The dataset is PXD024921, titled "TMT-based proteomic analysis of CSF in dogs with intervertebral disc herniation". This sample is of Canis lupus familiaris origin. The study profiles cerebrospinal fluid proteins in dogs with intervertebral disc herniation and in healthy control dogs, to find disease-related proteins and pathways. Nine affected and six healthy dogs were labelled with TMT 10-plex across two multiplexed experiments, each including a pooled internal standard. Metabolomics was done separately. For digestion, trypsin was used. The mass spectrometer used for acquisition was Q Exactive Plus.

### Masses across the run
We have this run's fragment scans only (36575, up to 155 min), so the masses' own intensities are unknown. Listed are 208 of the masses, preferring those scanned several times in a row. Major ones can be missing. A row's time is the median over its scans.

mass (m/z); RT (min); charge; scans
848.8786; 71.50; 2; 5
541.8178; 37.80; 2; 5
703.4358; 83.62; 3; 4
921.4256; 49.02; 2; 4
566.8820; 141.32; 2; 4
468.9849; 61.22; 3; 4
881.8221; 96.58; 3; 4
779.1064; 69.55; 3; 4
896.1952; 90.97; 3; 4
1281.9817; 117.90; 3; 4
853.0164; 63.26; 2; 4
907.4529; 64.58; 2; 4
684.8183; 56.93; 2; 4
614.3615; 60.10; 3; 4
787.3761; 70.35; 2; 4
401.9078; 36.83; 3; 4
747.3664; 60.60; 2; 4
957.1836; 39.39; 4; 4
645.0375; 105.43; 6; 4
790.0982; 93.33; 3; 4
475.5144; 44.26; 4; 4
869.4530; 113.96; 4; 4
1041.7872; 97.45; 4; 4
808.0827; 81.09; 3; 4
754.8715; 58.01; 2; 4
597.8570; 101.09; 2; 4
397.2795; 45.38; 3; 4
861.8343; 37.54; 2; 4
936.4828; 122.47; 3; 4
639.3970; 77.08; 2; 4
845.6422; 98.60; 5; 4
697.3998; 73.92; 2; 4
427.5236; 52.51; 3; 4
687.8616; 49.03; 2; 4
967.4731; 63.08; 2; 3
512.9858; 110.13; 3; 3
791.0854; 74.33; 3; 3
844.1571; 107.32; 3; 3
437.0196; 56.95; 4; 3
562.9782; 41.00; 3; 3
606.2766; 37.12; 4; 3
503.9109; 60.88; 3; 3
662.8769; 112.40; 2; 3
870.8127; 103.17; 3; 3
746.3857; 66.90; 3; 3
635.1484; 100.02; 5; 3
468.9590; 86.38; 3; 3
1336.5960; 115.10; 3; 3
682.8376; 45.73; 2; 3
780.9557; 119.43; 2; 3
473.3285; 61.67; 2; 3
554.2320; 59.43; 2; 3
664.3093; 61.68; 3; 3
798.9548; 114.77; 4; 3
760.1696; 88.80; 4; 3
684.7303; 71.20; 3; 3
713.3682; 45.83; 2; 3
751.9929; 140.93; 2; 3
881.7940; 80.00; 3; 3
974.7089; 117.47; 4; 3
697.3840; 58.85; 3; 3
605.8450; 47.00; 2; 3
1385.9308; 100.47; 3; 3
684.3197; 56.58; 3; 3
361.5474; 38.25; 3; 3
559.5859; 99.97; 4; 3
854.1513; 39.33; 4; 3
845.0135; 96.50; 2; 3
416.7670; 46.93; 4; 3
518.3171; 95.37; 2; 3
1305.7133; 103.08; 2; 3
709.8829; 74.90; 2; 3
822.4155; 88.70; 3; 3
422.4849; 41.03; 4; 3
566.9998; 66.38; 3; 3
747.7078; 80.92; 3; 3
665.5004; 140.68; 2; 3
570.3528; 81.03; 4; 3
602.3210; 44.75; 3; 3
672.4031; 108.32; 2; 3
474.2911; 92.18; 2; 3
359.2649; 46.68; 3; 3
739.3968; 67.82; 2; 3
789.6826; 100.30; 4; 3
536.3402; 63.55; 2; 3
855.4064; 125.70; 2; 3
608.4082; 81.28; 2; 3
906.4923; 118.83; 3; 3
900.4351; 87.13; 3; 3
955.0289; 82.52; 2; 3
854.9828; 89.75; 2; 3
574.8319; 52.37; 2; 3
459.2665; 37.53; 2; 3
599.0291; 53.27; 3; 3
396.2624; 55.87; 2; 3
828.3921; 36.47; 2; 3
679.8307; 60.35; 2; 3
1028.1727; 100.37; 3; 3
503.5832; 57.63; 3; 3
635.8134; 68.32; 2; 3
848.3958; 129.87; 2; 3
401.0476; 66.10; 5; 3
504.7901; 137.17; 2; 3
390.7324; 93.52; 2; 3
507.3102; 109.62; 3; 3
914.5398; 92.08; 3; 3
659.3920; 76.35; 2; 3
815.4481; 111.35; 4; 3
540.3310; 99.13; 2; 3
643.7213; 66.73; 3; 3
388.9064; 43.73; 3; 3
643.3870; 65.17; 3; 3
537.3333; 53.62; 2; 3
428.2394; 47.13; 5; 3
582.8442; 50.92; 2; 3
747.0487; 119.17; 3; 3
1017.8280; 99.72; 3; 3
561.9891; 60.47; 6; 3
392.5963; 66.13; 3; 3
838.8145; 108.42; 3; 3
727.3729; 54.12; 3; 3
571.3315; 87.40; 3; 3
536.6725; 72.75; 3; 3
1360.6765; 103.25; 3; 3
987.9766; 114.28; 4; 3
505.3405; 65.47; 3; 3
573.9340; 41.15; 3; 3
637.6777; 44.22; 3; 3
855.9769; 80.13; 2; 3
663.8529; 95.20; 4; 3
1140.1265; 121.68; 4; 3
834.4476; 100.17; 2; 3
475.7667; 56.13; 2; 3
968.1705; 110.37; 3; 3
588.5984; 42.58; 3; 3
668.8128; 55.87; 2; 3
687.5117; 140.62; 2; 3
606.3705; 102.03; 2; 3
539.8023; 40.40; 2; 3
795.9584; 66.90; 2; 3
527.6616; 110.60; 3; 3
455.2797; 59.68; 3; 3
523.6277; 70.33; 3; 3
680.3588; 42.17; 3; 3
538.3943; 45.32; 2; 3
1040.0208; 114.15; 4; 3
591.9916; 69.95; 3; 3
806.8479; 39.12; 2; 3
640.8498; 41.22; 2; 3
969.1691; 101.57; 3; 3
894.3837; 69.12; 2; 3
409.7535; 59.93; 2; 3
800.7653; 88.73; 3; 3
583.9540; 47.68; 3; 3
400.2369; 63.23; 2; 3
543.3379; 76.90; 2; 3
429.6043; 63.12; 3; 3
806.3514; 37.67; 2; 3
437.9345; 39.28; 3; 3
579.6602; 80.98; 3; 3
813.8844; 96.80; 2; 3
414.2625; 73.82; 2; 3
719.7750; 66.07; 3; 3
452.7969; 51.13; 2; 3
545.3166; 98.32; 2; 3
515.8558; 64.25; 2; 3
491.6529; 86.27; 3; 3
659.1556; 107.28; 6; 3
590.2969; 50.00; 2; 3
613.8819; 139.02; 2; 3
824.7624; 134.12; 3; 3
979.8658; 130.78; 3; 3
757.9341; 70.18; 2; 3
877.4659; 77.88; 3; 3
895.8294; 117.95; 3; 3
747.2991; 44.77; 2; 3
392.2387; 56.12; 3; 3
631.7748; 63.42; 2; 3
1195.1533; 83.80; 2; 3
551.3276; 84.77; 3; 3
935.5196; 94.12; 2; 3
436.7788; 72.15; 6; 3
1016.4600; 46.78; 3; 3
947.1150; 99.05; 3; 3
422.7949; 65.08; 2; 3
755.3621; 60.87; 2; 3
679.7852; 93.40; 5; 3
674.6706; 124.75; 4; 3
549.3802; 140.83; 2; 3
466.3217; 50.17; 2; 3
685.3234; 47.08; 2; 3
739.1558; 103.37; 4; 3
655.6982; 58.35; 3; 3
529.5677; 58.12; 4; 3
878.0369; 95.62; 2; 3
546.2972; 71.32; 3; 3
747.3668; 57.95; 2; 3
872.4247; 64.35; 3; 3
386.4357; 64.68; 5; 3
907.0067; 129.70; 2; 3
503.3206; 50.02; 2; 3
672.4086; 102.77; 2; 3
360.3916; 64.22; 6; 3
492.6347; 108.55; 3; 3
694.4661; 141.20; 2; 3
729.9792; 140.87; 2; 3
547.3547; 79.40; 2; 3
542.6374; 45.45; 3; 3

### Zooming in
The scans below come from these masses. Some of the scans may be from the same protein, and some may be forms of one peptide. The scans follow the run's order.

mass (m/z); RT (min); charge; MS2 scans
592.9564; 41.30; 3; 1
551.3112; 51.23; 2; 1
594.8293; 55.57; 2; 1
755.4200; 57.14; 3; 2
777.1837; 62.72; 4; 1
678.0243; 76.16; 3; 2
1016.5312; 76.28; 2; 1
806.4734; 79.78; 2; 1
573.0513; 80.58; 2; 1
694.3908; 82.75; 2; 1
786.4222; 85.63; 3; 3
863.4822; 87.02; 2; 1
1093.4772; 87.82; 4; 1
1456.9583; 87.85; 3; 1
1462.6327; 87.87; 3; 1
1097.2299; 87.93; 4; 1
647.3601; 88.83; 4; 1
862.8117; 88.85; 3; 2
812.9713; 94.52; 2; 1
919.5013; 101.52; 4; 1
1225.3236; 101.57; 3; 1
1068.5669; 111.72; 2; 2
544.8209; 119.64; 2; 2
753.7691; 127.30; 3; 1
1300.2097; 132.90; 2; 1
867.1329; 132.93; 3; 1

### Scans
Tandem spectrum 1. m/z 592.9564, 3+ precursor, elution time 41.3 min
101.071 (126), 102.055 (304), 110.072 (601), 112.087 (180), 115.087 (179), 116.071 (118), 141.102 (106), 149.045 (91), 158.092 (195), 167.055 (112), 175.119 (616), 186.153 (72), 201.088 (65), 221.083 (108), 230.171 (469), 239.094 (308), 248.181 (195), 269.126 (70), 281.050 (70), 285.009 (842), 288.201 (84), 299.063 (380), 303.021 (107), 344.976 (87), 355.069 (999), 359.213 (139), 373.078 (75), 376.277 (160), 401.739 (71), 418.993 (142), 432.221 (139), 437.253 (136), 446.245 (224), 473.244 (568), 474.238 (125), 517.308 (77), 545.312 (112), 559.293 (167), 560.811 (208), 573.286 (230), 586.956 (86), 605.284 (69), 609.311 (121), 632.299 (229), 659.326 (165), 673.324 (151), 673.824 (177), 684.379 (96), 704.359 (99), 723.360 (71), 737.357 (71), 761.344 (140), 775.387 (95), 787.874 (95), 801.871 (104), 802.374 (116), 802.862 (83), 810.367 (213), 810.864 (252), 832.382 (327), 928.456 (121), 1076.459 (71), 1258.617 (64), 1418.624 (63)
Peptide matches:
1. [+229.1629]-ESVREDAEAEQER [99%]
Protein: VGF nerve growth factor inducible (VGF, A0A8I3MBU3)
Annotation:
y1: 175.119
y3: 432.221
y5: 632.299
y6: 761.344
y7: 832.382
y9: 1076.459
b1: 359.213
b2: 446.245
b3: 545.312
b6++: 473.244
b8++: 573.286
b10++: 673.324
b11++: 737.357
b12++: 801.871
y1-NH3: 158.092
b4-NH3: 684.379
b6-NH3: 928.456
p-H2O+++: 586.956
imm(Q): 101.071
imm(E): 102.055
imm(R-NH3): 112.087
tag ion: 230.171
b10++ iso1: 673.824
b12++ iso1: 802.374

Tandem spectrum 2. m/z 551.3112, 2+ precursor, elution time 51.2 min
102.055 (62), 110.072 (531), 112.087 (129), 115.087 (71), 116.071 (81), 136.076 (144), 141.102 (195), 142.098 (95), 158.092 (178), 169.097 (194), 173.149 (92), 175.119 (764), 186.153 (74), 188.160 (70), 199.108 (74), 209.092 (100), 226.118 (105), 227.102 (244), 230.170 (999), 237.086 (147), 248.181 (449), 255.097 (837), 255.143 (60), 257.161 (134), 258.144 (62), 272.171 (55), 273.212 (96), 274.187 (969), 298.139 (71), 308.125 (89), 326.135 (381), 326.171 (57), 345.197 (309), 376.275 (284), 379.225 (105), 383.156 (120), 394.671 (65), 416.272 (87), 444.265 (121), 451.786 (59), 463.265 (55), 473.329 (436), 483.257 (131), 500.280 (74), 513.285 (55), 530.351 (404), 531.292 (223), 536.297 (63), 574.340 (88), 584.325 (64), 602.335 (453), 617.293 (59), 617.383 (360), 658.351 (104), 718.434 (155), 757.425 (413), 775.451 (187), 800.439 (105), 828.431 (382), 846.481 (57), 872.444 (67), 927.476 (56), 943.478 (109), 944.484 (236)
Peptide matches:
1. [+229.1629]-DVSAPEVR [99%]
Protein: VGF nerve growth factor inducible (VGF, A0A8I3MBU3)
Annotation:
y1: 175.119
y2: 274.187
y4: 500.280
y6: 658.351
y7: 757.425
b1: 345.197
b2: 444.265
b3: 531.292
b4: 602.335
b6: 828.431
y1-NH3: 158.092
y2-NH3: 257.161
y4-NH3: 483.257
b3-H2O: 513.285
b4-H2O: 584.325
a2: 416.272
a4: 574.340
a6: 800.439
int VSA: 258.144
int APE: 298.139
int PEV: 326.171
imm(E): 102.055
imm(R-NH3): 112.087
tag ion: 230.170

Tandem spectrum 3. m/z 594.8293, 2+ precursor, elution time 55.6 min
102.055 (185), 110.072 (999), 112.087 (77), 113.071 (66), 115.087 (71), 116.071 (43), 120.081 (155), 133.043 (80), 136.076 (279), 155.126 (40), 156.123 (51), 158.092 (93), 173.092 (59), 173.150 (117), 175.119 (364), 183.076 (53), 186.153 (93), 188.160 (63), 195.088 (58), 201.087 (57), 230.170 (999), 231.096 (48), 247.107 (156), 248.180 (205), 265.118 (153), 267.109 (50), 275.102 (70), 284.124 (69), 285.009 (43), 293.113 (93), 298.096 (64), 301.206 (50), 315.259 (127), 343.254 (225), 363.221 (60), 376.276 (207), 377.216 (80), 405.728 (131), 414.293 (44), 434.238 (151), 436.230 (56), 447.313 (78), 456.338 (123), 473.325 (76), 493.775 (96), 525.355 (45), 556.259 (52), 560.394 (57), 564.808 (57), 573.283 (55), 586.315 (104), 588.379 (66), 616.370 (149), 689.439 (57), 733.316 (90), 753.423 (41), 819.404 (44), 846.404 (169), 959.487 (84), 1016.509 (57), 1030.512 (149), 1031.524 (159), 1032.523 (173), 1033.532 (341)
Peptide matches:
1. [+229.1629]-LLC[+57.0215]HGGFR [99%]
Protein: Alpha-1-B glycoprotein (A1BG, A0A8I3MIF9)
Annotation:
y1: 175.119
y4: 436.230
y5: 573.283
y6: 733.316
y7: 846.404
b1: 343.254
b2: 456.338
b3: 616.370
b4: 753.423
b4++: 377.216
b5++: 405.728
b6++: 434.238
y1-NH3: 158.092
y5-NH3: 556.259
a1: 315.259
a3: 588.379
p-NH3++: 586.315
imm(H): 110.072
imm(R-NH3): 112.087
imm(F): 120.081
imm(C(cam)): 133.043
tag ion: 230.170

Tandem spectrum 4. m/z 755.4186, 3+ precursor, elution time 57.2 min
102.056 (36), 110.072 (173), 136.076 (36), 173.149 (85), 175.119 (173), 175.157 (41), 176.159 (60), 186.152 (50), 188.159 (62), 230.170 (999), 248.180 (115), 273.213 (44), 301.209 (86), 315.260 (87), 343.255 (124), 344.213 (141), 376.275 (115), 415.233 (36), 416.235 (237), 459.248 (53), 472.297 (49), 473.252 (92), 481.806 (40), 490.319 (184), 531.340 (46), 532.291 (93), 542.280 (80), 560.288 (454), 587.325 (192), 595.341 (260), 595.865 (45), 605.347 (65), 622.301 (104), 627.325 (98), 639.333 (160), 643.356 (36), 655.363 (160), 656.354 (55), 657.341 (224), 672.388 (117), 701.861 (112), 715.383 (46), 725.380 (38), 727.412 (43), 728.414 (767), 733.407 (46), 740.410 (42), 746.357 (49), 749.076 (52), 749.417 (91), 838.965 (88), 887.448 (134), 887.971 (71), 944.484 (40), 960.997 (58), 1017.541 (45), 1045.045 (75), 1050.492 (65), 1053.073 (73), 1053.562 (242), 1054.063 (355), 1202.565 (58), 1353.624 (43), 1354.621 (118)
Peptide matches:
1. [+229.1629]-IEDQTQEEVK[+229.1629]DNK[+229.1629] isolated at M+1 [99%]
Protein: Secretogranin-2 (SCG2, A0A8I3NTU0)
Annotation:
y1: 376.275
y2: 490.319
y3: 605.347
y4++: 481.806
y5++: 531.340
y6++: 595.865
y10++: 838.965
y12++: 960.997
b1: 343.255
b2: 472.297
b3: 587.325
b4: 715.383
b6: 944.484
b8: 1202.565
y11-NH3++: 887.971
a1: 315.260
p-H2O+++: 749.076
imm(E): 102.056
tag ion: 230.170
p-H2O+++ iso1: 749.417

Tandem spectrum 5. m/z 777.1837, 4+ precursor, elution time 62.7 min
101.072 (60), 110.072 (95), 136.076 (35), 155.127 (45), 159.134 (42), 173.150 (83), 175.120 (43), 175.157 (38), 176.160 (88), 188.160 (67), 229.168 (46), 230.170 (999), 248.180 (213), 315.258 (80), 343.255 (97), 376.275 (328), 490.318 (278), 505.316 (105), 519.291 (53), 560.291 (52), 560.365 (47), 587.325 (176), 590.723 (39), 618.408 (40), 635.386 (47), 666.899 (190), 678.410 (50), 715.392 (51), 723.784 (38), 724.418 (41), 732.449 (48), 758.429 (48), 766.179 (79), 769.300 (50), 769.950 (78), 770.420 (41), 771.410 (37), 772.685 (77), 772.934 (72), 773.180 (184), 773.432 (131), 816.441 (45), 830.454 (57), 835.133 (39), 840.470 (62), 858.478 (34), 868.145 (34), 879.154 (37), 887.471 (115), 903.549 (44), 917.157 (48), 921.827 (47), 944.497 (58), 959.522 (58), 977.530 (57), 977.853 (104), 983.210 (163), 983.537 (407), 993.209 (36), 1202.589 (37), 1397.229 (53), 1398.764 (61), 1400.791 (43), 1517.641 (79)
Peptide matches:
1. [+229.1629]-IEDQTQEEVK[+229.1629]DNK[+229.1629]ENIEK[+229.1629] [99%]
Protein: Secretogranin-2 (SCG2, A0A8I3NTU0)
Annotation:
y1: 376.275
y2: 505.316
y3: 618.408
y4: 732.449
y7++: 666.899
y8++: 724.418
y10+++: 635.386
y11+++: 678.410
y15+++: 840.470
y17+++: 921.827
b1: 343.255
b3: 587.325
b4: 715.392
b5: 816.441
b6: 944.497
b8: 1202.589
b11++: 887.471
a1: 315.258
p-H2O++++: 772.685
p-NH3++++: 772.934
imm(Q): 101.072
tag ion: 230.170
p-NH3++++ iso1: 773.180
p-NH3++++ iso2: 773.432

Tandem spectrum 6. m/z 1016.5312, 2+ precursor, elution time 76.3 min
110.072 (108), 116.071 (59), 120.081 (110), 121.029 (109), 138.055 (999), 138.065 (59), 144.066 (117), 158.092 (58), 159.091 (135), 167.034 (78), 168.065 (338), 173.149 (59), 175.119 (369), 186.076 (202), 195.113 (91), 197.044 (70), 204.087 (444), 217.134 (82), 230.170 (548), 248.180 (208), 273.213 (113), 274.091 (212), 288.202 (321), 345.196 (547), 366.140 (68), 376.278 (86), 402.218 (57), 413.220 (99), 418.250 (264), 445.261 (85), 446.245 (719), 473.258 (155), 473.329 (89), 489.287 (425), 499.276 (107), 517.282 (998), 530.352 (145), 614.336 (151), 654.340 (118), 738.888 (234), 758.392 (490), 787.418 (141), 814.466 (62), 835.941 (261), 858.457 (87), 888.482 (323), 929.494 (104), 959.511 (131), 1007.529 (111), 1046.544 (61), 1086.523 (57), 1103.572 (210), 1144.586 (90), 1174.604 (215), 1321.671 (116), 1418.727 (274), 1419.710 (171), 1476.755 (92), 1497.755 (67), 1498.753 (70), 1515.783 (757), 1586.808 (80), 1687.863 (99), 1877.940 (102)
Peptide matches:
1. [+229.1629]-DTAPPFAGSAPSSSLELR [99%]
Protein: Alpha-1-B glycoprotein (A1BG, A0A8I3MIF9)
Annotation:
y1: 175.119
y2: 288.202
y8: 888.482
y9: 959.511
y10: 1046.544
y11: 1103.572
y12: 1174.604
y13: 1321.671
y14: 1418.727
y15: 1515.783
y15++: 758.392
y16: 1586.808
y17: 1687.863
b1: 345.196
b2: 446.245
b3: 517.282
b4: 614.336
b6: 858.457
b7: 929.494
b10: 1144.586
y1-NH3: 158.092
y15-H2O: 1497.755
y15-NH3: 1498.753
b3-H2O: 499.276
a2: 418.250
a3: 489.287
p-H2O++: 1007.529
int PP: 195.113
int APPF: 413.220
imm(F): 120.081
tag ion: 230.170

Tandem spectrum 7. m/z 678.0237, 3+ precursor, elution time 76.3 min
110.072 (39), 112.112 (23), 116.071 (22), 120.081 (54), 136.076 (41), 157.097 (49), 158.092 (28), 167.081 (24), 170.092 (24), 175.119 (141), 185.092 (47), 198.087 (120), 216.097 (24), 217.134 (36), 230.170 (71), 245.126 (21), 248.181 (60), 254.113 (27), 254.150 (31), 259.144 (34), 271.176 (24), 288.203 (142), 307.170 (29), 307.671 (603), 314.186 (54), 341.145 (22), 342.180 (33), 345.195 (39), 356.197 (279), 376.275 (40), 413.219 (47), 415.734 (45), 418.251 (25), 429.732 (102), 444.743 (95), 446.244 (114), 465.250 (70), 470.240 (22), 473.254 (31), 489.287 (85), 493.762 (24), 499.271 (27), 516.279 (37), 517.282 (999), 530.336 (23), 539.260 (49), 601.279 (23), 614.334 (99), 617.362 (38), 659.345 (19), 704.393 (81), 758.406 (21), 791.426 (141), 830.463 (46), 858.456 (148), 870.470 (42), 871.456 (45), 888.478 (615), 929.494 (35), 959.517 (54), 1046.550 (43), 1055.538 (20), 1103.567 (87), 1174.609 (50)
Same neutral mass as scan 6, at another charge and at about the same time. Recurring here: that scan's b7, y1, y2, y8, y9, y10, y11 and y12.
Peptide matches:
1. [+229.1629]-DTAPPFAGSAPSSSLELR [99%]
Protein: Alpha-1-B glycoprotein (A1BG, A0A8I3MIF9)
Annotation:
y1: 175.119
y2: 288.203
y5: 617.362
y6: 704.393
y7: 791.426
y8: 888.478
y8++: 444.743
y9: 959.517
y10: 1046.550
y11: 1103.567
y12: 1174.609
b1: 345.195
b2: 446.244
b3: 517.282
b4: 614.334
b6: 858.456
b7: 929.494
y1-NH3: 158.092
y2-NH3: 271.176
y8-H2O: 870.470
y8-NH3: 871.456
b3-H2O: 499.271
b9-H2O: 1055.538
a2: 418.251
a3: 489.287
a6: 830.463
int PS-CO: 157.097
int PS-H2O: 167.081
int PS: 185.092
int AGS-H2O: 198.087
int AGS: 216.097
int PF-CO: 217.134
int PF: 245.126
int PPF: 342.180
int APPF: 413.219
int PPFAG: 470.240
int PSSSLE: 601.279
imm(F): 120.081
tag ion: 230.170

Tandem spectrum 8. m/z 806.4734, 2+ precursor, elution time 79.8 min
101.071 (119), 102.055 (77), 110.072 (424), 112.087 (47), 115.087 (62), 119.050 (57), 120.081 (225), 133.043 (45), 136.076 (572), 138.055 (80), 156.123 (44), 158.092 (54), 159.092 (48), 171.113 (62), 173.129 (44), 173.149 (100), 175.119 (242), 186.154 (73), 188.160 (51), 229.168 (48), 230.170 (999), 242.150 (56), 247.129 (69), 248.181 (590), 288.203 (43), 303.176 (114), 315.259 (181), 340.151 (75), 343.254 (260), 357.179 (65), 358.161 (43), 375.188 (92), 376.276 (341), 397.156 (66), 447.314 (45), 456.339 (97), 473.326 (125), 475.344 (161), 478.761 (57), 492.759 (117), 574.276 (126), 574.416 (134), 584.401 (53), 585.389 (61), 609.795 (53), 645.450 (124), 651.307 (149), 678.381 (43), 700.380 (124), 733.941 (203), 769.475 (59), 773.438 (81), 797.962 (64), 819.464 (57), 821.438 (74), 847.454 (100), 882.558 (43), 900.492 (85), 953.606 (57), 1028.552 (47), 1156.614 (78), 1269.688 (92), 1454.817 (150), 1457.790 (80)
Peptide matches:
1. [+229.1629]-LLQQGLAQVEAGR [99%]
Protein: VGF nerve growth factor inducible (VGF, A0A8I3MBU3)
Annotation:
y1: 175.119
y3: 303.176
y9: 900.492
y10: 1028.552
y11: 1156.614
y12: 1269.688
b1: 343.254
b2: 456.339
b3: 584.401
b5: 769.475
b6: 882.558
b7: 953.606
y1-NH3: 158.092
y7-NH3++: 357.179
a1: 315.259
p-NH3++: 797.962
imm(Q): 101.071
imm(E): 102.055
imm(R-NH3): 112.087
tag ion: 230.170

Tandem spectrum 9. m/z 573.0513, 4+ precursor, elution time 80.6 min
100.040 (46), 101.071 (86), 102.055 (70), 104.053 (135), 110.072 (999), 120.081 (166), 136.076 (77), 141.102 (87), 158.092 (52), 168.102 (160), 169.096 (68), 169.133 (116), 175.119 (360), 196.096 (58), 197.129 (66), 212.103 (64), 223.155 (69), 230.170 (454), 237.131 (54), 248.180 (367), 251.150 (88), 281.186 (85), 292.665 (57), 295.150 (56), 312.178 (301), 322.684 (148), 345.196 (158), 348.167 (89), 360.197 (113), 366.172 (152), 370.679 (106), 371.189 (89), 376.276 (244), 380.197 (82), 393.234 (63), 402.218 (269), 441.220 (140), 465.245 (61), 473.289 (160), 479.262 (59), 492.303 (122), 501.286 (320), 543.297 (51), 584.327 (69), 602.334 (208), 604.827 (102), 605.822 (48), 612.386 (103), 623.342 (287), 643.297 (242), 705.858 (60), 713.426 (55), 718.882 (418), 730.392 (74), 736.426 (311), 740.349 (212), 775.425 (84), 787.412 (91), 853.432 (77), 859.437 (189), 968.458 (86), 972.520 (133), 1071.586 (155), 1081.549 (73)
Peptide matches:
1. [+229.1629]-DGVTQELVHLDLPAMEHR [99%]
Protein: Alpha-1-B glycoprotein (A1BG, A0A8I3MIF9)
Annotation:
y1: 175.119
y2: 312.178
y3: 441.220
y5: 643.297
y6: 740.349
y6++: 370.679
y7: 853.432
y8: 968.458
y9: 1081.549
b1: 345.196
b2: 402.218
b3: 501.286
b4: 602.334
b5: 730.392
b6: 859.437
b7: 972.520
b8: 1071.586
b9++: 604.827
b11++: 718.882
b12++: 775.425
y1-NH3: 158.092
y2-NH3: 295.150
b4-H2O: 584.327
a3: 473.289
int PA-CO: 141.102
int PA: 169.096
int HL-CO: 223.155
int HL: 251.150
int QEL: 371.189
int VHLD: 465.245
int ELVH: 479.262
imm(Q): 101.071
imm(E): 102.055
imm(M): 104.053
imm(H): 110.072
tag ion: 230.170

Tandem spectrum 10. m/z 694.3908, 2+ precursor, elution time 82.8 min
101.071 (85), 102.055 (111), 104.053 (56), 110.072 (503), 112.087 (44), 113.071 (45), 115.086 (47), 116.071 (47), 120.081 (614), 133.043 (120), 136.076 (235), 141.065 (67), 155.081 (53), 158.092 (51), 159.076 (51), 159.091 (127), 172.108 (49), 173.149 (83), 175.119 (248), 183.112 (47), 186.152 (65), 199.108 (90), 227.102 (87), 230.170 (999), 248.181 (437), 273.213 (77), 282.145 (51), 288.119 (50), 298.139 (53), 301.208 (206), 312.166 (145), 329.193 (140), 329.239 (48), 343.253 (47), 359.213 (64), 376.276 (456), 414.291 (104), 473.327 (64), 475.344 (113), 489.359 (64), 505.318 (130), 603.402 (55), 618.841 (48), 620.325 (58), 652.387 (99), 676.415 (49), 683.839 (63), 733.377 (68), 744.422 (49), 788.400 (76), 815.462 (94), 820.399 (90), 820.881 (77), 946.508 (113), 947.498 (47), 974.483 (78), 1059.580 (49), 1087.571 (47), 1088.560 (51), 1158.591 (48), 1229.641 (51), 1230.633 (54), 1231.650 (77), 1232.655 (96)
Peptide matches:
1. [+229.1629]-ALWSGAMIPGR [99%]
Protein: Alpha-1-B glycoprotein (A1BG, A0A8I3MIF9)
Annotation:
y1: 175.119
y3: 329.193
y8: 788.400
y9: 974.483
y10: 1087.571
b1: 301.208
b2: 414.291
b5: 744.422
b6: 815.462
b7: 946.508
b8: 1059.580
y1-NH3: 158.092
y3-NH3: 312.166
a1: 273.213
imm(M): 104.053
imm(R-NH3): 112.087
imm(W): 159.091
tag ion: 230.170

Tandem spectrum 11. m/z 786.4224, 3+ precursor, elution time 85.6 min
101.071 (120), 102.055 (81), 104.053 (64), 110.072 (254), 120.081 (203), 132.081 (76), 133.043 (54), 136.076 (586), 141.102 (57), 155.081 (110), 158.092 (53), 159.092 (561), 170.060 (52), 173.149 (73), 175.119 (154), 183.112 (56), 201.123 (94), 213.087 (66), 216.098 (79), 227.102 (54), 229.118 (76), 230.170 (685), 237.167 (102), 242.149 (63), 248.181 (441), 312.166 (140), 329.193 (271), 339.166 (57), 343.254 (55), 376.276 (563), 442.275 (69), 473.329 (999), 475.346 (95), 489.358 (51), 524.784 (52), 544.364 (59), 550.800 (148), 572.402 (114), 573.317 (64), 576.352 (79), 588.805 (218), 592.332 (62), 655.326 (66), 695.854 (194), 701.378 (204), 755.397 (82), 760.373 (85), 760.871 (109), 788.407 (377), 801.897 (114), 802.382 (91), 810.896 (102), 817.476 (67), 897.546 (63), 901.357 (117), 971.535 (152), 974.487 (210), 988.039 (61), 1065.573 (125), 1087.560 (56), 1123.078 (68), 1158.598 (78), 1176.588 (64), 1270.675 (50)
Relative to scan 10, this peptide measures about 969.48 Da heavier. Shared peaks include scan 10's y1, y3, y8, y9 and y10. Shifted by that mass: that scan's b1 to 1270.675 (b12 here).
Peptide matches:
1. IDGPPPRPQLQALWSGAMIPGR [99%]
Protein: Alpha-1-B glycoprotein (A1BG, A0A8I3MIF9)
Annotation:
y1: 175.119
y3: 329.193
y4: 442.275
y5: 573.317
y7: 701.378
y8: 788.407
y9: 974.487
y10: 1087.560
y11: 1158.598
y18++: 988.039
b2: 229.118
b12: 1270.675
y1-NH3: 158.092
y3-NH3: 312.166
y14-H2O++: 755.397
a2: 201.123
int SGA: 216.098
imm(Q): 101.071
imm(M): 104.053
imm(W): 159.092

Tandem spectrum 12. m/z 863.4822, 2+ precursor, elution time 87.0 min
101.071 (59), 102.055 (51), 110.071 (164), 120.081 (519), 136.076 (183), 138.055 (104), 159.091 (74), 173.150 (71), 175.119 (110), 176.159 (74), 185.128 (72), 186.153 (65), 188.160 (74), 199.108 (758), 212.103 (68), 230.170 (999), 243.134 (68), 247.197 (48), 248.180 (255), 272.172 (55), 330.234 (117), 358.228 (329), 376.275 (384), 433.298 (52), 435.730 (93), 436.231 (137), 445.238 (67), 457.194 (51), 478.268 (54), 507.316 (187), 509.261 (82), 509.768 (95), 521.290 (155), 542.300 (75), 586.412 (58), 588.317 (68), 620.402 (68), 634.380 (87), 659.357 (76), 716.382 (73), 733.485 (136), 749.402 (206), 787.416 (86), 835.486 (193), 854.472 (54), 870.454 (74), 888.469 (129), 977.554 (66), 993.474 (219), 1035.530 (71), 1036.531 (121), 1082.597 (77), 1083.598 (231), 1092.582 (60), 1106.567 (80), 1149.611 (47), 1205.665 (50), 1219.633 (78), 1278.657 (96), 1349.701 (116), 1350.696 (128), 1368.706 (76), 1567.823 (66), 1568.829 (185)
Peptide matches:
1. [+229.1629]-QYLDEDLLMK[+229.1629] [99%]
Protein: Secretogranin-2 (SCG2, A0A8I3NTU0)
Annotation:
y1: 376.275
y2: 507.316
y3: 620.402
y4: 733.485
y6: 977.554
y7: 1092.582
y8: 1205.665
b1: 358.228
b2: 521.290
b3: 634.380
b4: 749.402
b6: 993.474
b7: 1106.567
b8: 1219.633
b9: 1350.696
a1: 330.234
p-H2O++: 854.472
imm(Q): 101.071
imm(E): 102.055
imm(Y): 136.076
tag ion: 230.170

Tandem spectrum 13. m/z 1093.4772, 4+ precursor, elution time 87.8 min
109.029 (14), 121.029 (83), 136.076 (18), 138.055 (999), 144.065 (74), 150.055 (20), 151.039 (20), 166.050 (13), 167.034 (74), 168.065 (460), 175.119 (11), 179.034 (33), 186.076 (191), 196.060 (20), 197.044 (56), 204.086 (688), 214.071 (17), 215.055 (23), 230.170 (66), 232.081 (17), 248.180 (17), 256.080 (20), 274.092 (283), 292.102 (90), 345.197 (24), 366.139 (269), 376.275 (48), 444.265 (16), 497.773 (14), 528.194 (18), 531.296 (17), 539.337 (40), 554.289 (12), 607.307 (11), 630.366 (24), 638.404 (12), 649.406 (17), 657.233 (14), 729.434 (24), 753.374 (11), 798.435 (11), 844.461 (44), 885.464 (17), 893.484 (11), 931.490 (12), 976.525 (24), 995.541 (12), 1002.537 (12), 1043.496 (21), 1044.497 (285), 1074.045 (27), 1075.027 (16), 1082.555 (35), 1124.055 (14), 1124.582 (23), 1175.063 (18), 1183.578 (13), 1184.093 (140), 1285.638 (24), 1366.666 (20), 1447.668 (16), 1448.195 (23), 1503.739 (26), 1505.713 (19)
Peptide matches:
1. [+229.1629]-DVSVVDSAN[+2204.7724]YSC[+57.0215]VYK[+229.1629] isolated at M+2 [90%]
Protein: Alpha-1-B glycoprotein (A1BG, A0A8I3MIF9)
Annotation:
y1: 376.275
y2: 539.337
y3: 638.404
y4: 798.435
y5: 885.464
b1: 345.197
b2: 444.265
b3: 531.296
b4: 630.366
b5: 729.434
b6: 844.461
b7: 931.490
b8: 1002.537
b11: 1366.666
oxonium HexNAc fragment: 138.055
oxonium HexNAc fragment: 144.065
oxonium HexNAc-2H2O: 168.065
oxonium HexNAc-H2O: 186.076
oxonium HexNAc: 204.086
oxonium NeuAc-H2O: 274.092
oxonium NeuAc: 292.102
oxonium HexHexNAc: 366.139
oxonium Hex2HexNAc: 528.194
oxonium HexHexNAcNeuAc: 657.233
Y0++: 1082.555
Y1++: 1184.093
Y2++: 1285.638
imm(Y): 136.076
tag ion: 230.170

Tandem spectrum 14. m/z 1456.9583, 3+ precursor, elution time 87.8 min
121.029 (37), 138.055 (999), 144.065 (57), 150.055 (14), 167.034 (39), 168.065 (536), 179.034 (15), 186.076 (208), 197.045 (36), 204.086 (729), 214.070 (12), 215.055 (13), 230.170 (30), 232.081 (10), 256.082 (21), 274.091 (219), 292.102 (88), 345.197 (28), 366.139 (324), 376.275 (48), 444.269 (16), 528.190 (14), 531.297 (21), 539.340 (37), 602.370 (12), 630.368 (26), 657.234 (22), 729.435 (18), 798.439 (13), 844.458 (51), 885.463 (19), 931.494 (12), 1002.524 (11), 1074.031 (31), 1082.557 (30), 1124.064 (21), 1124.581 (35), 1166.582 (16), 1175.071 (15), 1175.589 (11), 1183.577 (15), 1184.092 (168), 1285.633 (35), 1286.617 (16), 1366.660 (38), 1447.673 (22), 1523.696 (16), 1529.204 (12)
Peptide matches:
1. [+229.1629]-DVSVVDSAN[+2204.7724]YSC[+57.0215]VYK[+229.1629] [90%]
Protein: Alpha-1-B glycoprotein (A1BG, A0A8I3MIF9)
Annotation:
y1: 376.275
y2: 539.340
y4: 798.439
y5: 885.463
b1: 345.197
b2: 444.269
b3: 531.297
b4: 630.368
b5: 729.435
b6: 844.458
b7: 931.494
b8: 1002.524
b11: 1366.660
a4: 602.370
oxonium HexNAc fragment: 138.055
oxonium HexNAc fragment: 144.065
oxonium HexNAc-2H2O: 168.065
oxonium HexNAc-H2O: 186.076
oxonium HexNAc: 204.086
oxonium NeuAc-H2O: 274.091
oxonium NeuAc: 292.102
oxonium HexHexNAc: 366.139
oxonium Hex2HexNAc: 528.190
oxonium HexHexNAcNeuAc: 657.234
Y0++: 1082.557
Y1++: 1184.092
Y2++: 1285.633
Y4++: 1447.673
tag ion: 230.170

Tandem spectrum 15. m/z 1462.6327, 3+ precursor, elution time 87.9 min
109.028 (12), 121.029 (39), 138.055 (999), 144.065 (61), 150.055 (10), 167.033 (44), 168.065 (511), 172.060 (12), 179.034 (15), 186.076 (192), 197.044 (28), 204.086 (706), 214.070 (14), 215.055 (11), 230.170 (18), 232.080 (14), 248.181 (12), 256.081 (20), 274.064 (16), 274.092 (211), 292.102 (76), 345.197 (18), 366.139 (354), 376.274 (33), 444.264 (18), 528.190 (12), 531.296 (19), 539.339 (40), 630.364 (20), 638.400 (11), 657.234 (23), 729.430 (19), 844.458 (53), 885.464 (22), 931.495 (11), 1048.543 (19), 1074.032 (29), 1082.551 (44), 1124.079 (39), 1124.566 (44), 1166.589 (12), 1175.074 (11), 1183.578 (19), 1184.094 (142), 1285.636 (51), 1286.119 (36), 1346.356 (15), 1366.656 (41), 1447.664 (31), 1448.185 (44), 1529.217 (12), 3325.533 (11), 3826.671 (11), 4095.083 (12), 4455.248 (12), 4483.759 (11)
Peptide matches:
1. [+229.1629]-DVSVVDSANYSC[+57.0215]VYK[+229.1629], glycosylated (about 2222 Da of glycan, composition uncertain) [90%]
Protein: Alpha-1-B glycoprotein (A1BG, A0A8I3MIF9)
Annotation:
y1: 376.274
y2: 539.339
y3: 638.400
y5: 885.464
y6: 1048.543
b1: 345.197
b2: 444.264
b3: 531.296
b4: 630.364
b5: 729.430
b6: 844.458
b7: 931.495
b11: 1366.656
oxonium HexNAc fragment: 138.055
oxonium HexNAc fragment: 144.065
oxonium HexNAc-2H2O: 168.065
oxonium HexNAc-H2O: 186.076
oxonium HexNAc: 204.086
oxonium NeuAc-H2O: 274.092
oxonium NeuAc: 292.102
oxonium HexHexNAc: 366.139
oxonium Hex2HexNAc: 528.190
oxonium HexHexNAcNeuAc: 657.234
Y0++: 1082.551
Y1++: 1184.094
Y2++: 1285.636
Y4++: 1447.664
tag ion: 230.170

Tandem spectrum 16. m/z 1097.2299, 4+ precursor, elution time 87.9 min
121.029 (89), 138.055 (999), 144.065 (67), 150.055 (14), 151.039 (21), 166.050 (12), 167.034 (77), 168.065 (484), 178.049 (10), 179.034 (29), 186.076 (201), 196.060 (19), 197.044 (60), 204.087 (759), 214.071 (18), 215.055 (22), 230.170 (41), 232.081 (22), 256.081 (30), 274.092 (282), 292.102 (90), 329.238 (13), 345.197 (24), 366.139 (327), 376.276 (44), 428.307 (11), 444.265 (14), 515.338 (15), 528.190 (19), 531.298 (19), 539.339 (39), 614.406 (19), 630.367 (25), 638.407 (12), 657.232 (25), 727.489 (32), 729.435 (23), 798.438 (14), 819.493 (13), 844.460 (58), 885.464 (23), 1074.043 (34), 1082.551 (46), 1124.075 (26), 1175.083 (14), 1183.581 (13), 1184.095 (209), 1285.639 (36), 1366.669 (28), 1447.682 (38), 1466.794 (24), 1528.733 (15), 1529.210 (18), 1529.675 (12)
Peptide matches:
1. [+229.1629]-DVSVVDSANYSC[+57.0215]VYK[+229.1629], glycosylated (about 2222 Da of glycan, composition uncertain) [90%]
Protein: Alpha-1-B glycoprotein (A1BG, A0A8I3MIF9)
Annotation:
y1: 376.276
y2: 539.339
y3: 638.407
y4: 798.438
y5: 885.464
b1: 345.197
b2: 444.265
b3: 531.298
b4: 630.367
b5: 729.435
b6: 844.460
b11: 1366.669
oxonium HexNAc fragment: 138.055
oxonium HexNAc fragment: 144.065
oxonium HexNAc-2H2O: 168.065
oxonium HexNAc-H2O: 186.076
oxonium HexNAc: 204.087
oxonium NeuAc-H2O: 274.092
oxonium NeuAc: 292.102
oxonium HexHexNAc: 366.139
oxonium Hex2HexNAc: 528.190
oxonium HexHexNAcNeuAc: 657.232
Y0++: 1082.551
Y1++: 1184.095
Y2++: 1285.639
Y4++: 1447.682
tag ion: 230.170

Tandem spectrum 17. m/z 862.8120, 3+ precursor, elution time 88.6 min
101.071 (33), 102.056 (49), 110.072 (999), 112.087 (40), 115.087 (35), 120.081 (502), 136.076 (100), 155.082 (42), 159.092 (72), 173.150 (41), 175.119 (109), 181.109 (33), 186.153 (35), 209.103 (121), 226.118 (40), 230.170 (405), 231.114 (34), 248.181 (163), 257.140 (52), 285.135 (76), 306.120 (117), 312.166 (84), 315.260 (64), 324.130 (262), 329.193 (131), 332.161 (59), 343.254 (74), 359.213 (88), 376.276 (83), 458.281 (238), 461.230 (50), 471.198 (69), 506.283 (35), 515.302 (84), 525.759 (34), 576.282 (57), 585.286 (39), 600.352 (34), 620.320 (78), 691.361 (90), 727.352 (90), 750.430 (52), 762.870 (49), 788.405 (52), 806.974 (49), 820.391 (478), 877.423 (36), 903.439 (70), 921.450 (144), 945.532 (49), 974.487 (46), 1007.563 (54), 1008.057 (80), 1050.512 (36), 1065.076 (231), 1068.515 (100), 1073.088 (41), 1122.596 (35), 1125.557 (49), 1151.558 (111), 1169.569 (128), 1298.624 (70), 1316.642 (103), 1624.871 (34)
Against scan 11, this peptide measures about 229.17 Da heavier. The peaks in common include that scan's y1, y3, y8 and y9. Shifted by that mass: that scan's b2 to 458.281.
Peptide matches:
1. [+229.1629]-IDGPPPRPQLQALWSGAMIPGR [99%]
Protein: Alpha-1-B glycoprotein (A1BG, A0A8I3MIF9)
Annotation:
y1: 175.119
y3: 329.193
y8: 788.405
y9: 974.487
y15: 1624.871
y20++: 1065.076
y21++: 1122.596
b1: 343.254
b2: 458.281
b3: 515.302
b12++: 750.430
b13++: 806.974
b17++: 1007.563
b18++: 1073.088
y3-NH3: 312.166
b7-NH3: 945.532
a1: 315.260
imm(Q): 101.071
imm(R-NH3): 112.087
imm(W): 159.092
tag ion: 230.170
b17++ iso1: 1008.057

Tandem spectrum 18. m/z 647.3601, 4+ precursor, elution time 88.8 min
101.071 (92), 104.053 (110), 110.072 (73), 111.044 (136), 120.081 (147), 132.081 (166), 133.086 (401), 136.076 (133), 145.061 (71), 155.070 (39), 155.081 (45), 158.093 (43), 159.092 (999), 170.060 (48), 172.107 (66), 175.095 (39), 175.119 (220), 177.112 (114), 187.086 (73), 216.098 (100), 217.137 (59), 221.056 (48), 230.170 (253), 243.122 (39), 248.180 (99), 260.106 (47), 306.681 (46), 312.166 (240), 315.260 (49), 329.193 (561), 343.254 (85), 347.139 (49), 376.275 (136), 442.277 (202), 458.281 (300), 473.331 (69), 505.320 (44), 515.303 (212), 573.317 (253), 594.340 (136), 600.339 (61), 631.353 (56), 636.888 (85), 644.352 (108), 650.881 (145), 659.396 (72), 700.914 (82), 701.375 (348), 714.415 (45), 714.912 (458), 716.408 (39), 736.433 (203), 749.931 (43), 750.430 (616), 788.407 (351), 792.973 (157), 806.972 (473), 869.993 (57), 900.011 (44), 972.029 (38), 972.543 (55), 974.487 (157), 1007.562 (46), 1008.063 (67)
The same neutral mass as scan 17, at another charge and at about the same time. The peaks in common include scan 17's b3, b12++, b13++, b17++, y1, y3, y8 and y9.
Peptide matches:
1. [+229.1629]-IDGPPPRPQLQALWSGAMIPGR [99%]
Protein: Alpha-1-B glycoprotein (A1BG, A0A8I3MIF9)
Annotation:
y1: 175.119
y3: 329.193
y4: 442.277
y5: 573.317
y6: 644.352
y7: 701.375
y8: 788.407
y9: 974.487
b1: 343.254
b2: 458.281
b3: 515.303
b9++: 594.340
b10++: 650.881
b11++: 714.912
b12++: 750.430
b13++: 806.972
b14++: 900.011
b16++: 972.029
b17++: 1007.562
y1-NH3: 158.093
y3-NH3: 312.166
a1: 315.260
int SG: 145.061
int GP: 155.081
int SGA: 216.098
int GAM: 260.106
int SGAM: 347.139
imm(Q): 101.071
imm(M): 104.053
imm(W): 159.092
tag ion: 230.170
b17++ iso1: 1008.063

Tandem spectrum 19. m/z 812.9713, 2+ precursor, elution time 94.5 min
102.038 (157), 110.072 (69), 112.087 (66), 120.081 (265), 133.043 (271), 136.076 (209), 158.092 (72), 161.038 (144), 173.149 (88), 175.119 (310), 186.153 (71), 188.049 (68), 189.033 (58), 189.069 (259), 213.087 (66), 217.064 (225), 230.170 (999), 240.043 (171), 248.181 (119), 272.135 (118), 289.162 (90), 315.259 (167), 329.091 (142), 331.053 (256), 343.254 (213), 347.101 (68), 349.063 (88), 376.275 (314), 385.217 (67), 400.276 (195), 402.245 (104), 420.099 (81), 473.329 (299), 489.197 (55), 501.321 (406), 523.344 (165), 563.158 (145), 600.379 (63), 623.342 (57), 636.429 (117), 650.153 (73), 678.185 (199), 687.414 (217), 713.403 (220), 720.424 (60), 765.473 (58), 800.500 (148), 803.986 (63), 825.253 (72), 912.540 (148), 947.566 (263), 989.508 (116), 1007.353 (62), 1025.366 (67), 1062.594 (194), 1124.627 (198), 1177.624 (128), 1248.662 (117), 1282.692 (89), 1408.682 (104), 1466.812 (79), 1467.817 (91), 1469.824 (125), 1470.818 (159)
Peptide matches:
1. [+229.1629]-LGTPDFELFK[+229.1629] [99%]
Protein: Alpha-1-B glycoprotein (A1BG, A0A8I3MIF9)
Annotation:
y1: 376.275
y2: 523.344
y3: 636.429
y4: 765.473
y5: 912.540
y7: 1124.627
y9: 1282.692
b1: 343.254
b2: 400.276
b3: 501.321
b5: 713.403
b7: 989.508
a1: 315.259
a3: 473.329
int PDFE: 489.197
imm(F): 120.081
tag ion: 230.170

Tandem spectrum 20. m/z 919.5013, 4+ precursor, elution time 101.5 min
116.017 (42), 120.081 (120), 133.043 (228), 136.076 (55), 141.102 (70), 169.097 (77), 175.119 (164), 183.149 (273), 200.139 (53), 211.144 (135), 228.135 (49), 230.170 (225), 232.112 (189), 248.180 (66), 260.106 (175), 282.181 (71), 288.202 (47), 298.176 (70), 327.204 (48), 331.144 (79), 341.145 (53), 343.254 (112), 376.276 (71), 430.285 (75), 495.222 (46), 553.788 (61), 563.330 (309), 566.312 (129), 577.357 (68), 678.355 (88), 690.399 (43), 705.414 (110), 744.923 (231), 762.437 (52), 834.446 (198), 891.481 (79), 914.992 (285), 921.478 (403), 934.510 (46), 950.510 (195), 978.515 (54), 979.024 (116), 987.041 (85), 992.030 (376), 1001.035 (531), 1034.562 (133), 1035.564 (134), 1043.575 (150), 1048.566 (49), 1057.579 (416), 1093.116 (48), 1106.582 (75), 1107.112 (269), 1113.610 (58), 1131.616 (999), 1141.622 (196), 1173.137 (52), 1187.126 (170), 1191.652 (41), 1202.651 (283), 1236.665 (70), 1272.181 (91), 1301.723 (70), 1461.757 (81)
Peptide matches:
1. [+229.1629]-LSFQGESAGLLRPGADATLVC[+57.0215]VAPLSGVDFQLR isolated at M+1 [90%]
Protein: Alpha-1-B glycoprotein (A1BG, A0A8I3MIF9)
Annotation:
y1: 175.119
y2: 288.202
y4: 563.330
y5: 678.355
y7: 834.446
y8: 921.478
y9: 1034.562
y10: 1131.616
y10++: 566.312
y11: 1202.651
y12: 1301.723
y13: 1461.757
b1: 343.254
b2: 430.285
b3: 577.357
b4: 705.414
b5: 762.437
b6: 891.481
b7: 978.515
b12++: 744.923
b16++: 914.992
b17++: 950.510
b18++: 1001.035
b19++: 1057.579
b20++: 1107.112
b21++: 1187.126
b22++: 1236.665
b23++: 1272.181
y10-H2O: 1113.610
b18-H2O++: 992.030
b19-H2O++: 1048.566
int AP-CO: 141.102
int AP: 169.097
int PL-CO: 183.149
int PL: 211.144
int VC[+57.0215]-CO: 232.112
int VC[+57.0215]: 260.106
int APL: 282.181
int PLS: 298.176
int C[+57.0215]VA: 331.144
int PGAD: 341.145
imm(F): 120.081
imm(C(cam)): 133.043
tag ion: 230.170
y9 iso1: 1035.564

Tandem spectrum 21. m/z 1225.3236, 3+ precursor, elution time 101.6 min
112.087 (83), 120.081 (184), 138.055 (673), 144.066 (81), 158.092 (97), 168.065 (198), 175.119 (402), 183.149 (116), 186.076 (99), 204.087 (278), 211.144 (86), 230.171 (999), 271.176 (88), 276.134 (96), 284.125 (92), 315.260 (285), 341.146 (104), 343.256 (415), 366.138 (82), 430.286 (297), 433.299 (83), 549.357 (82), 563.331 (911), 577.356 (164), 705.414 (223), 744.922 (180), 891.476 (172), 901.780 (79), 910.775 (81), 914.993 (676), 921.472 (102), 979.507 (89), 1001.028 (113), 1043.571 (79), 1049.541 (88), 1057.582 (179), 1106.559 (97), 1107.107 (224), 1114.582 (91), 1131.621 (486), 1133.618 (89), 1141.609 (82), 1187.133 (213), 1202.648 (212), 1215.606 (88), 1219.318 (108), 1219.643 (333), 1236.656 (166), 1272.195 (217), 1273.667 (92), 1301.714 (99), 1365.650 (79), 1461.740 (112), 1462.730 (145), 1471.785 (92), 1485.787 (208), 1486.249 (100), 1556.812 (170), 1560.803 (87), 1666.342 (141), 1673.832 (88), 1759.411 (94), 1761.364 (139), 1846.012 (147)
Peptide matches:
1. [+229.1629]-LSFQGESAGLLRPGADATLVC[+57.0215]VAPLSGVDFQLR [99%]
Protein: Alpha-1-B glycoprotein (A1BG, A0A8I3MIF9)
Annotation:
y1: 175.119
y4: 563.331
y8: 921.472
y10: 1131.621
y11: 1202.648
y12: 1301.714
y13: 1461.740
y14: 1560.803
y17: 1846.012
y32++: 1666.342
b1: 343.256
b2: 430.286
b3: 577.356
b4: 705.414
b6: 891.476
b8: 1049.541
b9: 1106.559
b10: 1219.643
b12++: 744.922
b16++: 914.993
b18++: 1001.028
b19++: 1057.582
b20++: 1107.107
b21++: 1187.133
b22++: 1236.656
b23++: 1272.195
y1-NH3: 158.092
y2-NH3: 271.176
y10-NH3: 1114.582
b12-NH3: 1471.785
a1: 315.260
a3: 549.357
p-H2O+++: 1219.318
int PL-CO: 183.149
int PL: 211.144
int FQ: 276.134
int PGAD: 341.146
imm(R-NH3): 112.087
imm(F): 120.081
tag ion: 230.171

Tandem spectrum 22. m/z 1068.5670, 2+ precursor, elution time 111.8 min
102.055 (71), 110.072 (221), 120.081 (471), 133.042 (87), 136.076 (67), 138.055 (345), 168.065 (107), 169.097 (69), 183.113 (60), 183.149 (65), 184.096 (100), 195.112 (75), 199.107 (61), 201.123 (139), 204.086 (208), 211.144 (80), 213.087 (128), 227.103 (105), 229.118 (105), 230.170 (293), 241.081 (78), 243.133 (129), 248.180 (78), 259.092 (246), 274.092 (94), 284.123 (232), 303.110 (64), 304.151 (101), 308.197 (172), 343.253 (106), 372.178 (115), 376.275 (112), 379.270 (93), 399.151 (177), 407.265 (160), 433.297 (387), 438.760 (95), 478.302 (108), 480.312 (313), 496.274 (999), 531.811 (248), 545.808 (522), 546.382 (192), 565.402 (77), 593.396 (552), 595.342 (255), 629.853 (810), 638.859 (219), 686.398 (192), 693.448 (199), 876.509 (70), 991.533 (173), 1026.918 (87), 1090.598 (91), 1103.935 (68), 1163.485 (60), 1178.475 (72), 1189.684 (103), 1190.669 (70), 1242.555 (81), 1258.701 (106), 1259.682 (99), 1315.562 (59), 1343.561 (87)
Peptide matches:
1. [+229.1629]-LHLPADDVVSIIEEVEE [99%]
Protein: VGF nerve growth factor inducible (VGF, A0A8I3MBU3)
Annotation:
b1: 343.253
b2: 480.312
b3: 593.396
b6: 876.509
b7: 991.533
b8: 1090.598
b8++: 545.808
b9: 1189.684
b9++: 595.342
b10++: 638.859
y2-H2O: 259.092
b10-H2O: 1258.701
b10-H2O++: 629.853
b11-H2O++: 686.398
a3: 565.402
int PAD: 284.123
int IEE: 372.178
int PADD: 399.151
imm(E): 102.055
imm(H): 110.072
tag ion: 230.170

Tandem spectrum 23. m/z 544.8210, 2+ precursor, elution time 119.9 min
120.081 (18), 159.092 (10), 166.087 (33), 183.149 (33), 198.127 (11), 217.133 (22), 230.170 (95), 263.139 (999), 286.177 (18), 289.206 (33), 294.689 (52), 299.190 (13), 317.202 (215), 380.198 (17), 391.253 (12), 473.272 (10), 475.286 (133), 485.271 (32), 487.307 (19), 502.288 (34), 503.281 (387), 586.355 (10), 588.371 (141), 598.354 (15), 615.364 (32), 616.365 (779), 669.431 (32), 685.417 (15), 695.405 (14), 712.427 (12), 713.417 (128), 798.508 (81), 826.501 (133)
Peptide matches:
1. [+229.1629]-SWLPIPF [99%]
Protein: Alpha-1-B glycoprotein (A1BG, A0A8I3MIF9)
Annotation:
y1: 166.087
y2: 263.139
y4: 473.272
y5: 586.355
b1: 317.202
b2: 503.281
b3: 616.365
b4: 713.417
b5: 826.501
b2-H2O: 485.271
b3-H2O: 598.354
b4-H2O: 695.405
a1: 289.206
a2: 475.286
a3: 588.371
a5: 798.508
imm(F): 120.081
imm(W): 159.092
tag ion: 230.170

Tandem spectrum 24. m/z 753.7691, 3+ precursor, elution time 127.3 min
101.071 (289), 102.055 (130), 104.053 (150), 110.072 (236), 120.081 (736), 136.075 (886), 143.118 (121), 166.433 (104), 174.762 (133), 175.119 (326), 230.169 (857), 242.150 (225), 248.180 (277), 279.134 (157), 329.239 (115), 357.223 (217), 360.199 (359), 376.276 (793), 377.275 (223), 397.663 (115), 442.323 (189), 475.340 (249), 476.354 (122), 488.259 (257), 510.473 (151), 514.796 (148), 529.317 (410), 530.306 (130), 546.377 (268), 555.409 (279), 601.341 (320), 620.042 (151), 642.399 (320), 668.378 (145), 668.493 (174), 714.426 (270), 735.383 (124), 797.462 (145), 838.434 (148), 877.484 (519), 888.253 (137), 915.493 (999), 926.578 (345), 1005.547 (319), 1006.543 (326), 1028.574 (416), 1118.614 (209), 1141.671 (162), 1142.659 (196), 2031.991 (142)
Peptide matches:
1. [+229.1629]-LADLASDLLLQYLLQGGAR [99%]
Protein: VGF nerve growth factor inducible (VGF, A0A8I3MBU3)
Annotation:
y1: 175.119
y4: 360.199
y5: 488.259
y6: 601.341
y7: 714.426
y8: 877.484
y9: 1005.547
y10: 1118.614
b3: 529.317
b4: 642.399
b7: 915.493
b8: 1028.574
b9: 1141.671
int LQ: 242.150
imm(Q): 101.071
imm(Y): 136.075
tag ion: 230.169
y9 iso1: 1006.543

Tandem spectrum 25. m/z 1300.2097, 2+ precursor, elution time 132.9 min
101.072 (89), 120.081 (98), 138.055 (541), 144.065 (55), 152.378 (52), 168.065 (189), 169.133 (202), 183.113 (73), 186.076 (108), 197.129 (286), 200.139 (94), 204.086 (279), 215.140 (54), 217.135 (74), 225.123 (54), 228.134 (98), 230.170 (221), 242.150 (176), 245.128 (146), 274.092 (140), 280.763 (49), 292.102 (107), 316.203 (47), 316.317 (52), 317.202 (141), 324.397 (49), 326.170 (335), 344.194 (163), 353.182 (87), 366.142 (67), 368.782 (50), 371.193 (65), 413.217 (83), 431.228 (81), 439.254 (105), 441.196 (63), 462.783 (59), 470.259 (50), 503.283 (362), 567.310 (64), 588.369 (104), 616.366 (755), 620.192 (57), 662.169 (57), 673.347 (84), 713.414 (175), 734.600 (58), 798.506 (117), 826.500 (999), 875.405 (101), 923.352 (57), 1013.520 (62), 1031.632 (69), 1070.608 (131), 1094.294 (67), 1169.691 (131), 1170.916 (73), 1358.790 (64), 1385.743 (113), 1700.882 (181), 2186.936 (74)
Compared with scan 23, this peptide measures about 1510.78 Da heavier. Recurring here: that scan's b1, b2, b3, b4 and b5.
Peptide matches:
1. [+229.1629]-SWLPIPFVSELSDPVELQVAGS [70%]
Protein: Alpha-1-B glycoprotein (A1BG, A0A8I3MIF9), if the peptide is right
Annotation:
b1: 317.202
b2: 503.283
b3: 616.366
b4: 713.414
b5: 826.500
b7: 1070.608
b8: 1169.691
b10: 1385.743
b13: 1700.882
a3: 588.369
a5: 798.506
int VAG: 228.134
int PVE: 326.170
int PFV: 344.194
int ELQ-H2O: 353.182
int ELQ: 371.193
int PFVS: 431.228
int PVEL: 439.254
int DPVE: 441.196
int VELQ: 470.259
int PVELQ: 567.310
imm(Q): 101.072
imm(F): 120.081
tag ion: 230.170

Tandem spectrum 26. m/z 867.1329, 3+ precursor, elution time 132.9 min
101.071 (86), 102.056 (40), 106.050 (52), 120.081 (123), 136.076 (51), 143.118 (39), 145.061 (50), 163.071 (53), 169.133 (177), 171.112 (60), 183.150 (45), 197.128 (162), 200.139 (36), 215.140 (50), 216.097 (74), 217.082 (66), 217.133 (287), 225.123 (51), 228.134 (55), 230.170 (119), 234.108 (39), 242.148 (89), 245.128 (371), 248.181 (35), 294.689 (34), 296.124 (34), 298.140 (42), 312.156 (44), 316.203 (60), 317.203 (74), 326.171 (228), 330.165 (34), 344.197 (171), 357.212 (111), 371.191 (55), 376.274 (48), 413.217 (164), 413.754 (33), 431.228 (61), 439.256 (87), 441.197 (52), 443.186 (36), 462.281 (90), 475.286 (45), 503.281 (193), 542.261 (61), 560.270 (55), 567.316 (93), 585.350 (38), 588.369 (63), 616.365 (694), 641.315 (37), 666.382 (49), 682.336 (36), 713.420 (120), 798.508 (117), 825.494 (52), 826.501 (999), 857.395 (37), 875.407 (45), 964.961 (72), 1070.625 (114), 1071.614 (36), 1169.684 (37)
Compared with scan 23, the neutral mass is about 1510.75 Da heavier. Shared peaks include that scan's b1, b2, b3, b4 and b5.
Peptide matches:
1. [+229.1629]-SWLPIPFVSELSDPVELQVAGS [90%]
Protein: Alpha-1-B glycoprotein (A1BG, A0A8I3MIF9)
Annotation:
y1: 106.050
y2: 163.071
y3: 234.108
b1: 317.203
b2: 503.281
b3: 616.365
b4: 713.420
b5: 826.501
b7: 1070.625
b8: 1169.684
y2-H2O: 145.061
y3-H2O: 216.097
a2: 475.286
a3: 588.369
a5: 798.508
int VA-CO: 143.118
int PV-CO: 169.133
int VA: 171.112
int PV: 197.128
int QV-CO: 200.139
int SE: 217.082
int PF-CO: 217.133
int QV: 228.134
int LQ: 242.148
int PF: 245.128
int DPV: 312.156
int PVE: 326.171
int SEL: 330.165
int PFV: 344.197
int ELQ: 371.191
int PFVS: 431.228
int PVEL: 439.256
int DPVE: 441.197
int PFVSE: 560.270
int PVELQ: 567.316
int PVELQV: 666.382
imm(Q): 101.071
imm(E): 102.056
imm(F): 120.081
tag ion: 230.170

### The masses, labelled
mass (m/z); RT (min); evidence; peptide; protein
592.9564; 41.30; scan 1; [+229.1629]-ESVREDAEAEQER; VGF
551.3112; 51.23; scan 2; [+229.1629]-DVSAPEVR; VGF
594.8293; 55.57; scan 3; [+229.1629]-LLC[+57.0215]HGGFR; A1BG
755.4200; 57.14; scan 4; [+229.1629]-IEDQTQEEVK[+229.1629]DNK[+229.1629] isolated at M+1; SCG2
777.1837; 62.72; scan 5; [+229.1629]-IEDQTQEEVK[+229.1629]DNK[+229.1629]ENIEK[+229.1629]; SCG2
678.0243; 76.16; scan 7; [+229.1629]-DTAPPFAGSAPSSSLELR; A1BG
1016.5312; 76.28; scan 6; [+229.1629]-DTAPPFAGSAPSSSLELR; A1BG
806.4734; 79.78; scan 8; [+229.1629]-LLQQGLAQVEAGR; VGF
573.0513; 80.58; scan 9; [+229.1629]-DGVTQELVHLDLPAMEHR; A1BG
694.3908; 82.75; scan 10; [+229.1629]-ALWSGAMIPGR; A1BG
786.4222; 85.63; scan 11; IDGPPPRPQLQALWSGAMIPGR; A1BG
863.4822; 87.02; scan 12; [+229.1629]-QYLDEDLLMK[+229.1629]; SCG2
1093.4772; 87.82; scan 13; [+229.1629]-DVSVVDSAN[+2204.7724]YSC[+57.0215]VYK[+229.1629] isolated at M+2; A1BG
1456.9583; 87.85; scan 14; [+229.1629]-DVSVVDSAN[+2204.7724]YSC[+57.0215]VYK[+229.1629]; A1BG
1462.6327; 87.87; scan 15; [+229.1629]-DVSVVDSANYSC[+57.0215]VYK[+229.1629], glycosylated (about 2222 Da of glycan, composition uncertain); A1BG
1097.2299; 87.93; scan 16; [+229.1629]-DVSVVDSANYSC[+57.0215]VYK[+229.1629] plus an N-glycan near 2222 Da; its composition is open; A1BG
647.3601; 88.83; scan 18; [+229.1629]-IDGPPPRPQLQALWSGAMIPGR; A1BG
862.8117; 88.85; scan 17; [+229.1629]-IDGPPPRPQLQALWSGAMIPGR; A1BG
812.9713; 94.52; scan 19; [+229.1629]-LGTPDFELFK[+229.1629]; A1BG
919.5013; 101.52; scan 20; [+229.1629]-LSFQGESAGLLRPGADATLVC[+57.0215]VAPLSGVDFQLR isolated at M+1; A1BG
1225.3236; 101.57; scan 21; [+229.1629]-LSFQGESAGLLRPGADATLVC[+57.0215]VAPLSGVDFQLR; A1BG
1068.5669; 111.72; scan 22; [+229.1629]-LHLPADDVVSIIEEVEE; VGF
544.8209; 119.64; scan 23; [+229.1629]-SWLPIPF; A1BG
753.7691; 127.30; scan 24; [+229.1629]-LADLASDLLLQYLLQGGAR; VGF
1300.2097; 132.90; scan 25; [+229.1629]-SWLPIPFVSELSDPVELQVAGS (uncertain); A1BG, if the peptide is right
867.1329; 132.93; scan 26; [+229.1629]-SWLPIPFVSELSDPVELQVAGS; A1BG

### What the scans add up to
- Scans 1, 2, 8, 22 and 24: 5 peptides of VGF nerve growth factor inducible (VGF, A0A8I3MBU3). These scans cover residues 54-61, 297-309, 325-343, 360-372 and 464-480 of its 617 residues.
- Scans 3, 6, 7, 9, 10, 11, 13, 14, 15, 16, 17, 18, 19, 20, 21, 23 and 26: 10 peptides of Alpha-1-B glycoprotein (A1BG, A0A8I3MIF9). These scans cover residues 144-171, 231-238, 306-338, 461-515 and 576-597 of its 597 residues. Scan 25 may belong here too.
- Scans 4, 5 and 12: 3 peptides of Secretogranin-2 (SCG2, A0A8I3NTU0). These scans cover residues 258-275 and 581-590 of its 615 residues.